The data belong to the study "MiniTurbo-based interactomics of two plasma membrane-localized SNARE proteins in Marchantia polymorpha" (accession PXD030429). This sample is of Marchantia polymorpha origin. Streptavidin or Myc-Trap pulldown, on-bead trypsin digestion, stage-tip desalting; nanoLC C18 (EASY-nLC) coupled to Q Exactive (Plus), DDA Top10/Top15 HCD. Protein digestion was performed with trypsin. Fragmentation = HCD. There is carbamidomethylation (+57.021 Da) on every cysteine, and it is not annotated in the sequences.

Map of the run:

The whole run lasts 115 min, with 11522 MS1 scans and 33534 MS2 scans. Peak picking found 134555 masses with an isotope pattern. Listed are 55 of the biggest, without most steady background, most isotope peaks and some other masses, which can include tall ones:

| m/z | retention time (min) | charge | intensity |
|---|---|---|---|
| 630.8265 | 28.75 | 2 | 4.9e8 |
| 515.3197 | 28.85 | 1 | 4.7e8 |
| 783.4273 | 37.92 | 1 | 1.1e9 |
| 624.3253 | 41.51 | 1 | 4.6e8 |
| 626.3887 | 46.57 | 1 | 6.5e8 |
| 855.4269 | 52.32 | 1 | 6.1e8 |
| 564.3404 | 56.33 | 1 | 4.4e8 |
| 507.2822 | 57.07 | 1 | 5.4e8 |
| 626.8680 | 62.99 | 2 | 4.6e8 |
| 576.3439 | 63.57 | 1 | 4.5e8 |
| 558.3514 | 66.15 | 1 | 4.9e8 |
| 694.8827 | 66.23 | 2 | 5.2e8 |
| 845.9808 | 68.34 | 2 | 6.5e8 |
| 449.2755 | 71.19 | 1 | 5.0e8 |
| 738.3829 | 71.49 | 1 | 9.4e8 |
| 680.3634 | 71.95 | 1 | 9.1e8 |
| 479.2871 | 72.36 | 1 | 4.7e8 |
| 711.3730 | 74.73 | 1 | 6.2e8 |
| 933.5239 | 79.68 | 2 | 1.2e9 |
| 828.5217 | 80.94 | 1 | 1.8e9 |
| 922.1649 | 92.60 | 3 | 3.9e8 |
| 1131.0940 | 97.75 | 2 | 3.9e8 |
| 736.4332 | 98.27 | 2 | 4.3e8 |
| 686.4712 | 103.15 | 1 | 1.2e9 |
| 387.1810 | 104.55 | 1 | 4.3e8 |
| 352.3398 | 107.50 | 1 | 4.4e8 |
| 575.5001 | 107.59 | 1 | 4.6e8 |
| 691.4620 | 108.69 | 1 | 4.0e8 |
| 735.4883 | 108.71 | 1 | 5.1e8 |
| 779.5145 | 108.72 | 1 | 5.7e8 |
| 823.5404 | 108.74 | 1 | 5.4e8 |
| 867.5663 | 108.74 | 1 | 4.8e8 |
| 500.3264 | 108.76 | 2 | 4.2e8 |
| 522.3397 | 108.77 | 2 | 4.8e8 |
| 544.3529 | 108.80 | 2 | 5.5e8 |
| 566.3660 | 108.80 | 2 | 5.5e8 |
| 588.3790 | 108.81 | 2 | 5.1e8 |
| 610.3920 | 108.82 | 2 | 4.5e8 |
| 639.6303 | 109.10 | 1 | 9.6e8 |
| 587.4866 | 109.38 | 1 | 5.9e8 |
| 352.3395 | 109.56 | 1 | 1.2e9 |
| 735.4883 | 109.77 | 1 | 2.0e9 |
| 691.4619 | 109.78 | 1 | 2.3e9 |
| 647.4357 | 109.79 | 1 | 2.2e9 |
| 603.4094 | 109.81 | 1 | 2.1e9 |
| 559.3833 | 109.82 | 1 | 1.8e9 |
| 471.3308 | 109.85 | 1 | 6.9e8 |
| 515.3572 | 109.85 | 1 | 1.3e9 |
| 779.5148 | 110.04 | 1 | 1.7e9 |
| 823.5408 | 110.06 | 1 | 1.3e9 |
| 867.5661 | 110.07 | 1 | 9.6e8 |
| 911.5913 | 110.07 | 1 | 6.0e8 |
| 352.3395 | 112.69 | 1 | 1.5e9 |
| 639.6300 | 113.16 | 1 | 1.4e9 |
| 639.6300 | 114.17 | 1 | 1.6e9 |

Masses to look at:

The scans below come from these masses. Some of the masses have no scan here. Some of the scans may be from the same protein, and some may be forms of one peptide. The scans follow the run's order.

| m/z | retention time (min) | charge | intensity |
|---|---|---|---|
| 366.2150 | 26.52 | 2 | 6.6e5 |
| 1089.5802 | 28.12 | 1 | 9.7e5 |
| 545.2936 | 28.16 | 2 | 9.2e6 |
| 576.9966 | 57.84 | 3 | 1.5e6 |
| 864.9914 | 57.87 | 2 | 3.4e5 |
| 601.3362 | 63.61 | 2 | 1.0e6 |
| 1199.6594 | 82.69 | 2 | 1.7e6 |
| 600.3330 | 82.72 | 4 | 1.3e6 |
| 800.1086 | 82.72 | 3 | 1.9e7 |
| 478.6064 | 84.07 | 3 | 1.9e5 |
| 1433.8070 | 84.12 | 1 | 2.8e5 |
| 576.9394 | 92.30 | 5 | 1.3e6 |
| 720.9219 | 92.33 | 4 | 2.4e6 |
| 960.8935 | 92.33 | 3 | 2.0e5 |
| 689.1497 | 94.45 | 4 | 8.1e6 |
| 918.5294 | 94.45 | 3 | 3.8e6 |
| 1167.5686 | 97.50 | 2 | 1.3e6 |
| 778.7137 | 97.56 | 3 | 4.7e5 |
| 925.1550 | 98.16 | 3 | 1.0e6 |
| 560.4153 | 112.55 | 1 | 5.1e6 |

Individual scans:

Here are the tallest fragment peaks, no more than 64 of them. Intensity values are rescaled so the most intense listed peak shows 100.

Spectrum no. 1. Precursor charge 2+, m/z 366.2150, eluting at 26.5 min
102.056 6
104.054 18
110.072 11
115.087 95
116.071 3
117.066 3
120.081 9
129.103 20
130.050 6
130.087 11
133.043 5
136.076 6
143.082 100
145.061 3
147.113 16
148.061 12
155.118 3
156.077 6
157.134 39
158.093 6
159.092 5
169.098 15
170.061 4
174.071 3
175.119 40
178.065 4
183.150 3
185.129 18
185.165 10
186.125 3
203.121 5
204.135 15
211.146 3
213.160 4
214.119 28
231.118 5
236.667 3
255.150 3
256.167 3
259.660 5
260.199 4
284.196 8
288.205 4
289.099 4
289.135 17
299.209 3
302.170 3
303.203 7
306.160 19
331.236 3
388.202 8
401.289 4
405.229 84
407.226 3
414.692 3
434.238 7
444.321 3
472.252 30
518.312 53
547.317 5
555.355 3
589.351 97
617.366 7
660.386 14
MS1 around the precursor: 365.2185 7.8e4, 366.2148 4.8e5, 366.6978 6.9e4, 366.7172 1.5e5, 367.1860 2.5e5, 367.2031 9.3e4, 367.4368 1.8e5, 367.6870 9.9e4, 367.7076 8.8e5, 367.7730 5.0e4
Candidates:
#1 AAAIVMR, 99%
From: ABC transporter domain-containing protein (AXG93_673s1320, A0A176WKS9)
Ions assigned:
143.082  b2
589.351  y5
115.087  a2
405.229  y3
518.312  y4
175.119  y1
157.134  AI-CO internal
214.119  b3
306.160  y2
104.054  immonium M
185.129  AI internal
289.135  y2-NH3
660.386  y6
185.165  IV-CO internal
284.196  AIV internal
388.202  y3-NH3
158.093  y1-NH3
203.121  VM-CO internal
259.660  y4^2+
231.118  VM internal
213.160  IV internal
186.125  a3
256.167  AAI internal

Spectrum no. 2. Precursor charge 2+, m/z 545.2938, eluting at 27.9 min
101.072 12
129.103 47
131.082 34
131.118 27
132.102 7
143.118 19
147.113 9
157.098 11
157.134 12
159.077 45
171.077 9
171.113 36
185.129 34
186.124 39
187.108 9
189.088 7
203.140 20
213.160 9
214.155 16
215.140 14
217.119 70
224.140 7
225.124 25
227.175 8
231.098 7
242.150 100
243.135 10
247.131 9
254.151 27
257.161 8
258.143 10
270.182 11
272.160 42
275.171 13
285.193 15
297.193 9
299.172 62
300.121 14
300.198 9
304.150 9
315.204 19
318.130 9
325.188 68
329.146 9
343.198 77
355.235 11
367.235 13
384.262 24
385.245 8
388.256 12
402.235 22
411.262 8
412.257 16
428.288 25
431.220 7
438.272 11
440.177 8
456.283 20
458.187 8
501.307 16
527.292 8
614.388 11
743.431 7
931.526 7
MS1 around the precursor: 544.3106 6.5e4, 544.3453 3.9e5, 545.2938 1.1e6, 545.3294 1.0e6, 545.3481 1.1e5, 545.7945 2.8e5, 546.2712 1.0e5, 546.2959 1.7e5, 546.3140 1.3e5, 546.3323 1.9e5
Candidates:
#1 SASTEIVGKPT, 99%
From: D-3-phosphoglycerate dehydrogenase (MARPO_0030s0029, A0A2R6X868)
Ions assigned:
242.150  y5-H2O^2+
217.119  y2
159.077  b2
131.082  a2
402.235  y4
501.307  y5
285.193  VGK internal
300.121  STE-H2O internal
614.388  y6
270.182  IVG internal
329.146  b4-H2O
318.130  STE internal
458.187  b5-H2O
743.431  y7

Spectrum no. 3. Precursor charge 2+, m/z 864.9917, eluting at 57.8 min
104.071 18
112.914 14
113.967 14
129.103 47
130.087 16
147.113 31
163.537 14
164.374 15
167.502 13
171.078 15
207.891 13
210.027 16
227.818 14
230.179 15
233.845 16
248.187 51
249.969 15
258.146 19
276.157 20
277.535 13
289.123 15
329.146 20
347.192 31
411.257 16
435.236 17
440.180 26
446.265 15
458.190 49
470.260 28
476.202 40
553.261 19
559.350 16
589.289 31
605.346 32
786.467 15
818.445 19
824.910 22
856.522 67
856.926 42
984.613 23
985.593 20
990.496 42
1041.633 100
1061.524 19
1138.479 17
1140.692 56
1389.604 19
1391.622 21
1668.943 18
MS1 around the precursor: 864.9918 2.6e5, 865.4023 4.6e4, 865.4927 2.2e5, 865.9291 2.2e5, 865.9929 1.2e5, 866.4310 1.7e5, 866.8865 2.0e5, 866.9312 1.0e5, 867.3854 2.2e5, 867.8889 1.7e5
Compared with scan 2, this peptide measures about 639.40 Da heavier. Shifted by that mass: that scan's y2 to 856.522 (y8 here), y4 to 1041.633 (y10 here), y5 to 1140.692 (y11 here).
Candidates:
#1 SASTEIVGKPTVLVAEK, 99%
From: D-3-phosphoglycerate dehydrogenase (MARPO_0030s0029, A0A2R6X868)
Ions assigned:
1041.633  y10
856.522  y8
1140.692  y11
458.190  b5-H2O
129.103  y1-H2O
476.202  b5
347.192  y3
589.289  b6
147.113  y1
984.613  y9
329.146  b4-H2O
276.157  y2
258.146  y2-H2O
559.350  y5
130.087  y1-NH3
446.265  y4

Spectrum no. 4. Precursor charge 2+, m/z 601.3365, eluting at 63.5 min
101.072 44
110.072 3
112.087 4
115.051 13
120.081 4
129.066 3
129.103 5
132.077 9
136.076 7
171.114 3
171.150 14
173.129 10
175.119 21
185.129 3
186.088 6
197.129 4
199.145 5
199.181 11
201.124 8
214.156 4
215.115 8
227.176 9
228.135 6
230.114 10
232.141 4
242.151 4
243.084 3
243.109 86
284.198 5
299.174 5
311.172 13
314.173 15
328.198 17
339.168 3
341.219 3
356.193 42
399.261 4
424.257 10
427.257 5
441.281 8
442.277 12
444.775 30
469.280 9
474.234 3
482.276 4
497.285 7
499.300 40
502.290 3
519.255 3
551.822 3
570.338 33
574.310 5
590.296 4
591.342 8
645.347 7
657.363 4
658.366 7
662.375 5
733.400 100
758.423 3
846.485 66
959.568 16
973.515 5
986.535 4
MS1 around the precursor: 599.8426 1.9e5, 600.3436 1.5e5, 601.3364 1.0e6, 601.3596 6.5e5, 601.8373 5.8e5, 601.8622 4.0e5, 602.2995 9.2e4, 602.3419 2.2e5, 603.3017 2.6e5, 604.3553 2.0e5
Candidates:
#1 GGQIIYAGPLGR, 99%
From: ABC transporter domain-containing protein (AXG93_673s1320, A0A176WKS9)
Ions assigned:
733.400  y7
243.109  b3
846.485  y8
101.072  immonium Q
356.193  b4
499.300  y5
570.338  y6
175.119  y1
328.198  y3-NH3
959.568  y9
115.051  b2
442.277  y4
199.181  II-CO internal
227.176  II internal
469.280  b5
215.115  a3
441.281  a5
136.076  immonium Y
186.088  GQ internal
299.174  GQI internal
242.151  QI internal
482.276  y5-NH3
112.087  immonium R-NH3
214.156  QI-CO internal
232.141  y2
129.066  AG internal
171.114  LG internal
339.168  b4-NH3

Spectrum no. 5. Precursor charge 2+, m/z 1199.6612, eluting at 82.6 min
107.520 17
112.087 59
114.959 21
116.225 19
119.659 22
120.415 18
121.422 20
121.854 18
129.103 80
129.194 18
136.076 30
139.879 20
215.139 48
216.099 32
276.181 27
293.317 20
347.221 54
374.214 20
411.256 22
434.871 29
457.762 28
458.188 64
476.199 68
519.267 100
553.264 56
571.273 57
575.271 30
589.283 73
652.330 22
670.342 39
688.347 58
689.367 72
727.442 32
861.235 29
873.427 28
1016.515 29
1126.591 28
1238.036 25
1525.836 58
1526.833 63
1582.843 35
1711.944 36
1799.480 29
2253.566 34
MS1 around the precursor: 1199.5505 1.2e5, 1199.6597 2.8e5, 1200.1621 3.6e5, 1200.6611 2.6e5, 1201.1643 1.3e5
Compared with scan 3, this peptide measures about 669.34 Da heavier. Recurring here: scan 3's b5 and b6. Moved by the same mass: that scan's y3 to 1016.515 (y10 here), y8 to 1525.836 (y15 here).
Candidates:
#1 SASTEIVGKPTVLVAEKLGEAGLE, 90%
From: D-3-phosphoglycerate dehydrogenase (MARPO_0030s0029, A0A2R6X868)
Ions assigned:
589.283  b6
476.199  b5
458.188  b5-H2O
1526.833  y15 isotope
1525.836  y15
688.347  b7
571.273  b6-H2O
670.342  b7-H2O
1582.843  b16
575.271  y6
1016.515  y10
411.256  PTVL internal

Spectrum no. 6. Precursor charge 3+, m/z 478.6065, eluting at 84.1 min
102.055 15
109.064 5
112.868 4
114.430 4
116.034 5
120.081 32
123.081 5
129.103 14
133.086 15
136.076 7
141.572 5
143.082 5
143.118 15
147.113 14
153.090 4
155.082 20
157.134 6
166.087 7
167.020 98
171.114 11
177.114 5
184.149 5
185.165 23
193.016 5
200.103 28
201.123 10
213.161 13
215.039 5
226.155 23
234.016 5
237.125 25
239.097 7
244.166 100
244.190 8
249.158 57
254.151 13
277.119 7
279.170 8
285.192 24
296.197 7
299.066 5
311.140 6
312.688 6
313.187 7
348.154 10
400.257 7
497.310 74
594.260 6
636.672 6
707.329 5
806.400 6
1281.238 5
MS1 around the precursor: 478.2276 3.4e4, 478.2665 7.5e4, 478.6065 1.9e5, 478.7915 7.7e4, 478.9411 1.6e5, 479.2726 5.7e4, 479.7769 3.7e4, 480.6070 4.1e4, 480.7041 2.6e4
Candidates:
#1 LVTYFEALPGVPK, 90%
From: ABC transporter domain-containing protein (AXG93_673s1320, A0A176WKS9)
Ions assigned:
244.166  y2
497.310  y5
249.158  y5^2+
120.081  immonium F
185.165  a2
226.155  y2-H2O
155.082  PG internal
102.055  immonium E
129.103  y1-H2O
147.113  y1
213.161  b2
254.151  PGV internal
348.154  FEA internal
201.123  VT internal
136.076  immonium Y
277.119  FE internal
296.197  b3-H2O
400.257  y4
311.140  YF internal

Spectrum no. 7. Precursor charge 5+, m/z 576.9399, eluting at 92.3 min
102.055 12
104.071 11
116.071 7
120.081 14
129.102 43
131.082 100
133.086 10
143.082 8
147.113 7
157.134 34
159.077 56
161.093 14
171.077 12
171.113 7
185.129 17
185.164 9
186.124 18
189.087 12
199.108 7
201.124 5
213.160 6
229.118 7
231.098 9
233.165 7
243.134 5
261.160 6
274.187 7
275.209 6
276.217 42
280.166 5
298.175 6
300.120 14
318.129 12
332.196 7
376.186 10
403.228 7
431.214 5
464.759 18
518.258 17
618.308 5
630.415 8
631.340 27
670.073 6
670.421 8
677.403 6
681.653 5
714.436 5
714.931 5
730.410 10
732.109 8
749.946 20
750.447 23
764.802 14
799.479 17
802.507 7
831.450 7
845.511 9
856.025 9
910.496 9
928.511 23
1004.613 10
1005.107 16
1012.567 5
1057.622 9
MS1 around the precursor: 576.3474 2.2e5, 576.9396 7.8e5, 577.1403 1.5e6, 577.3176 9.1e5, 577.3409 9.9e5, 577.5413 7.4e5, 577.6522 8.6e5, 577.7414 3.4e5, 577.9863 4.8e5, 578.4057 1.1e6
Candidates:
#1 SASTEIVGKPTVLVAEKLGEAGLELLKK, 90%
From: D-3-phosphoglycerate dehydrogenase (MARPO_0030s0029, A0A2R6X868)
Ions assigned:
131.082  a2
159.077  b2
129.102  y1-H2O
750.447  y14^2+ isotope
749.946  y14^2+
799.479  y15^2+
1005.107  y19^2+ isotope
300.120  STE-H2O internal
764.802  y22^3+
102.055  immonium E
318.129  STE internal
1004.613  y19^2+
856.025  y16^2+
845.511  y24^3+
1057.622  y10
630.415  y5
147.113  y1
802.507  y23^3+
275.209  y2
670.073  y19^3+
298.175  PTV internal
280.166  PTV-H2O internal
431.214  STEI internal
714.931  y13^2+ isotope
714.436  y13^2+

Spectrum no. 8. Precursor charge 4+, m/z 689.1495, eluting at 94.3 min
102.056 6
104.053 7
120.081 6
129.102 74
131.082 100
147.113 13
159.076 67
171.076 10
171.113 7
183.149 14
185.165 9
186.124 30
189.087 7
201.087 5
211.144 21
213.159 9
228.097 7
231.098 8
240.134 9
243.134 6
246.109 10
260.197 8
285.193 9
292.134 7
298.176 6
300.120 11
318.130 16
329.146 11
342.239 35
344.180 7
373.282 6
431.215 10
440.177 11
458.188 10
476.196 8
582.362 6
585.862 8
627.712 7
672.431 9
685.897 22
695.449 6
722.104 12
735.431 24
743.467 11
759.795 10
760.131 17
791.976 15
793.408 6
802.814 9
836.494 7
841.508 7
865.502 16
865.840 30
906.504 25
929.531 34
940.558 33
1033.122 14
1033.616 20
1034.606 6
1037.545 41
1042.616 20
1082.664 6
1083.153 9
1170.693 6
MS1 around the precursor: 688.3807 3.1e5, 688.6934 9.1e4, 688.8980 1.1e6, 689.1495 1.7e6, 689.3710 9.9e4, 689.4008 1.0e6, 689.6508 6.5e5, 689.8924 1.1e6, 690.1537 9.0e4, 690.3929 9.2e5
Candidates:
#1 SASTEIVGKPTVLVAEKLGEAGLELLK as its M+1 isotope, 99%
From: D-3-phosphoglycerate dehydrogenase (MARPO_0030s0029, A0A2R6X868)
Ions assigned:
131.082  a2
129.102  y1-H2O
159.076  b2
929.531  y9
940.558  y18^2+
865.840  y25^3+ isotope
186.124  GK internal
735.431  y14^2+
685.897  y13^2+
1042.616  y10
1033.616  y20^2+ isotope
760.131  y22^3+ isotope
865.502  y25^3+
318.130  STE internal
791.976  y15^2+
1033.122  y20^2+
147.113  y1
722.104  y21^3+
300.120  STE-H2O internal
743.467  y7
329.146  b4-H2O
171.076  ST-H2O internal
431.215  STEI internal
458.188  b5-H2O
759.795  y22^3+
246.109  b3
672.431  y6
185.165  IV-CO internal
285.193  VGK internal
802.814  y23^3+
213.159  IV internal
260.197  y2
585.862  y11^2+
476.196  b5
231.098  TE internal
836.494  y24^3+
344.180  TEI internal
841.508  y16^2+
228.097  b3-H2O
189.087  ST internal
171.113  VA internal
102.056  immonium E
243.134  EI internal
298.176  PTV internal
373.282  y3
201.087  AE internal

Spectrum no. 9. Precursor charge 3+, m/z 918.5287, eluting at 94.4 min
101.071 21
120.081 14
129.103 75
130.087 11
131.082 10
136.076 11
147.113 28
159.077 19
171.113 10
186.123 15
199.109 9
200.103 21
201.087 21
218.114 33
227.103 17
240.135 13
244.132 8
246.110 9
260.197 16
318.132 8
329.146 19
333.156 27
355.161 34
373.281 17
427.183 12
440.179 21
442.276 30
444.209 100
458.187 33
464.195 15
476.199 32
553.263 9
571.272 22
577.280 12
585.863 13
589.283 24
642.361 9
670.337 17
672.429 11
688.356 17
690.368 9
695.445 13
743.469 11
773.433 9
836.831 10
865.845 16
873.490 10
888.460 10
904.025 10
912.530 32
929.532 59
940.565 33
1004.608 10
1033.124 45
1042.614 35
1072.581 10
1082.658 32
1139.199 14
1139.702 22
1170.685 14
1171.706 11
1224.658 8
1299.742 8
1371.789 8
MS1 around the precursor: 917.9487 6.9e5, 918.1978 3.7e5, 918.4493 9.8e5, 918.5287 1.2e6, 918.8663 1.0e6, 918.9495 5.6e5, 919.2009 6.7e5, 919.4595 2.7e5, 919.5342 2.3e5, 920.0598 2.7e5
Candidates:
#1 SASTEIVGKPTVLVAEKLGEAGLELLK as its M+1 isotope, 99%
From: D-3-phosphoglycerate dehydrogenase (MARPO_0030s0029, A0A2R6X868)
Ions assigned:
129.103  y1-H2O
929.532  y9
1033.124  y20^2+
1042.614  y10
940.565  y18^2+
458.187  b5-H2O
218.114  a3
912.530  b18^2+
1082.658  y21^2+
476.199  b5
147.113  y1
589.283  b6
1139.702  y22^2+ isotope
571.272  b6-H2O
201.087  AE internal
329.146  b4-H2O
159.077  b2
373.281  y3
670.337  b7-H2O
688.356  b7
260.197  y2
186.123  GK internal
1139.199  y22^2+
585.863  y11^2+
130.087  y1-NH3
743.469  y7
672.429  y6
171.113  VA internal
904.025  b18-NH3^2+
1004.608  y19^2+
131.082  a2
642.361  b13^2+
199.109  PT internal
246.110  b3
1299.742  y12
318.132  STE internal

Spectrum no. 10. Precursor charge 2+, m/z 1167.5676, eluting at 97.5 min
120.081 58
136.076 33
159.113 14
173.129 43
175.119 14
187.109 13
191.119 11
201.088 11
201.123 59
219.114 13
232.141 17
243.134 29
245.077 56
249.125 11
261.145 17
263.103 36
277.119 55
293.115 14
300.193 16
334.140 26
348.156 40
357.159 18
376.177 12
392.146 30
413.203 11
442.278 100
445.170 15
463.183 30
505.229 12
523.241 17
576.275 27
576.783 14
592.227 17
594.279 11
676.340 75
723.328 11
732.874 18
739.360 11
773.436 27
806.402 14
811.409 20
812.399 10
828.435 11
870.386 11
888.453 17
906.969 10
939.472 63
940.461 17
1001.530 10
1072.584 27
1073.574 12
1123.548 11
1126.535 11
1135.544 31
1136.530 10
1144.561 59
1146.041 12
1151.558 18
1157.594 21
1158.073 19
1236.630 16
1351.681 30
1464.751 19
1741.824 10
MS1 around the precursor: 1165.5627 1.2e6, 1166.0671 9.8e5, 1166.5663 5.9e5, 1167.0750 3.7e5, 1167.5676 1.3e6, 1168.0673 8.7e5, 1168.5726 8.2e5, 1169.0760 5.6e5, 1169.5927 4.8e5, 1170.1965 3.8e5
Candidates:
#1 TVVCTIHQPSIDIFEAFDEL, 99%
From: ABC transporter domain-containing protein (AXG93_673s1320, A0A176WKS9)
Ions assigned:
676.340  b12^2+
939.472  b8
201.123  b2
120.081  immonium F
173.129  a2
348.156  FEA internal
1351.681  b12
392.146  FDE internal
463.183  EAFD internal
243.134  y2-H2O
576.275  y5-H2O
334.140  AFD internal
811.409  b7
1464.751  b13
732.874  b13^2+
261.145  y2
523.241  y4
300.193  b3
1236.630  b11
806.402  b14^2+
376.177  y3
505.229  y4-H2O
870.386  y7
723.328  y6
1123.548  b10
413.203  PSID internal
594.279  y5

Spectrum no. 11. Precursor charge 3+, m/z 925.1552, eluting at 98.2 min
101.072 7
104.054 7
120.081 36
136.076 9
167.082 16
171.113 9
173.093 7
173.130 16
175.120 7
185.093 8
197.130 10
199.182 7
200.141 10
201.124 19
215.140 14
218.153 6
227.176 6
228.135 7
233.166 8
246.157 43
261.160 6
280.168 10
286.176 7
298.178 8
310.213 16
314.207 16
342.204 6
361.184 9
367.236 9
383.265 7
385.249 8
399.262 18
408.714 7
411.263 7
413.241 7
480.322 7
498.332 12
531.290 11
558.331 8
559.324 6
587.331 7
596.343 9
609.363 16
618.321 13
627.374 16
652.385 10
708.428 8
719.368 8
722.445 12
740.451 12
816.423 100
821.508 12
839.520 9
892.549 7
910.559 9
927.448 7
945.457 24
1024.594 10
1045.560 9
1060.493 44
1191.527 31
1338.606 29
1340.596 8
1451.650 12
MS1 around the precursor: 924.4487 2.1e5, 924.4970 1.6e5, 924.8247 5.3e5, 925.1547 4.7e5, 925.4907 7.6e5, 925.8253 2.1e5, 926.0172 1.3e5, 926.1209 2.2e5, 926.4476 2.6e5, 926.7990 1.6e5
Candidates:
#1 LTIAVELVANPSIIFMDEPTSGLDAR as its M+1 isotope, 99%
From: ABC transporter domain-containing protein (AXG93_673s1320, A0A176WKS9)
Ions assigned:
816.423  y8
1060.493  y10
246.157  y2
120.081  immonium F
1191.527  y11
1338.606  y12
945.457  y9
201.124  SI internal
399.262  b4
173.130  SI-CO internal
167.082  PS-H2O internal
314.207  SII internal
310.213  b3-H2O
609.363  b6-H2O
627.374  b6
215.140  b2
618.321  y6
498.332  b5
722.445  b7-H2O
821.508  b8-H2O
740.451  b7
531.290  y5
280.168  PSI-H2O internal
1024.594  b10
197.130  b2-H2O
839.520  b8
361.184  y3
171.113  AV internal
910.559  b9
298.178  PSI internal
233.166  IF-CO internal
719.368  y7
185.093  PS internal
385.249  TIAV internal
558.331  PSIIF internal
413.241  IAVE internal
927.448  y9-H2O
408.714  y8^2+
175.120  y1
199.182  II-CO internal
892.549  b9-H2O
480.322  b5-H2O
411.263  PSII internal
104.054  immonium M
286.176  TIA internal
261.160  IF internal
342.204  VEL internal
227.176  II internal

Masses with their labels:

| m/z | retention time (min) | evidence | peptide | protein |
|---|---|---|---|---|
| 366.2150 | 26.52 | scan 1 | AAAIVMR | ABC transporter domain-containing protein (A0A176WKS9) |
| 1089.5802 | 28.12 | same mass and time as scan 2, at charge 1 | SASTEIVGKPT | D-3-phosphoglycerate dehydrogenase (A0A2R6X868) |
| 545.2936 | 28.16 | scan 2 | SASTEIVGKPT | D-3-phosphoglycerate dehydrogenase (A0A2R6X868) |
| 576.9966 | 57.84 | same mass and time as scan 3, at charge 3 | SASTEIVGKPTVLVAEK | D-3-phosphoglycerate dehydrogenase (A0A2R6X868) |
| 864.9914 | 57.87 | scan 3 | SASTEIVGKPTVLVAEK | D-3-phosphoglycerate dehydrogenase (A0A2R6X868) |
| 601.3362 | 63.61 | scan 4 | GGQIIYAGPLGR | ABC transporter domain-containing protein (A0A176WKS9) |
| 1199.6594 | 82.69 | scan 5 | SASTEIVGKPTVLVAEKLGEAGLE | D-3-phosphoglycerate dehydrogenase (A0A2R6X868) |
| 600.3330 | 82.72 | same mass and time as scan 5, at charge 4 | SASTEIVGKPTVLVAEKLGEAGLE | D-3-phosphoglycerate dehydrogenase (A0A2R6X868) |
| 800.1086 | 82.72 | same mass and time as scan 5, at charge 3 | SASTEIVGKPTVLVAEKLGEAGLE | D-3-phosphoglycerate dehydrogenase (A0A2R6X868) |
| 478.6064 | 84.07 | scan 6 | LVTYFEALPGVPK | ABC transporter domain-containing protein (A0A176WKS9) |
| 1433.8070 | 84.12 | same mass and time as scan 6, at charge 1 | LVTYFEALPGVPK | ABC transporter domain-containing protein (A0A176WKS9) |
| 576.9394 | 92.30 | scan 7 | SASTEIVGKPTVLVAEKLGEAGLELLKK | D-3-phosphoglycerate dehydrogenase (A0A2R6X868) |
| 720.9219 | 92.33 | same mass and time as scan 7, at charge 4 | SASTEIVGKPTVLVAEKLGEAGLELLKK | D-3-phosphoglycerate dehydrogenase (A0A2R6X868) |
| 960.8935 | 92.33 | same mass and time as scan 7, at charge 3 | SASTEIVGKPTVLVAEKLGEAGLELLKK | D-3-phosphoglycerate dehydrogenase (A0A2R6X868) |
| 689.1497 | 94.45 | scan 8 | SASTEIVGKPTVLVAEKLGEAGLELLK as its M+1 isotope | D-3-phosphoglycerate dehydrogenase (A0A2R6X868) |
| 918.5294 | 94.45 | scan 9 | SASTEIVGKPTVLVAEKLGEAGLELLK as its M+1 isotope | D-3-phosphoglycerate dehydrogenase (A0A2R6X868) |
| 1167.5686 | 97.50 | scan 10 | TVVCTIHQPSIDIFEAFDEL | ABC transporter domain-containing protein (A0A176WKS9) |
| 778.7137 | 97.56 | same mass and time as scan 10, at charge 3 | TVVCTIHQPSIDIFEAFDEL | ABC transporter domain-containing protein (A0A176WKS9) |
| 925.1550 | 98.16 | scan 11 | LTIAVELVANPSIIFMDEPTSGLDAR as its M+1 isotope | ABC transporter domain-containing protein (A0A176WKS9) |
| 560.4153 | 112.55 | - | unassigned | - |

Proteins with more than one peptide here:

- Scans 1, 4, 6, 10 and 11: 5 peptides of ABC transporter domain-containing protein (AXG93_673s1320, A0A176WKS9). These scans cover residues 1076-1108, 1119-1138, 1144-1155 and 1160-1172 of its 1498 residues.
- Scans 2, 3, 5, 7, 8 and 9: 5 peptides of D-3-phosphoglycerate dehydrogenase (MARPO_0030s0029, A0A2R6X868). These scans cover residues 81-108 of its 630 residues.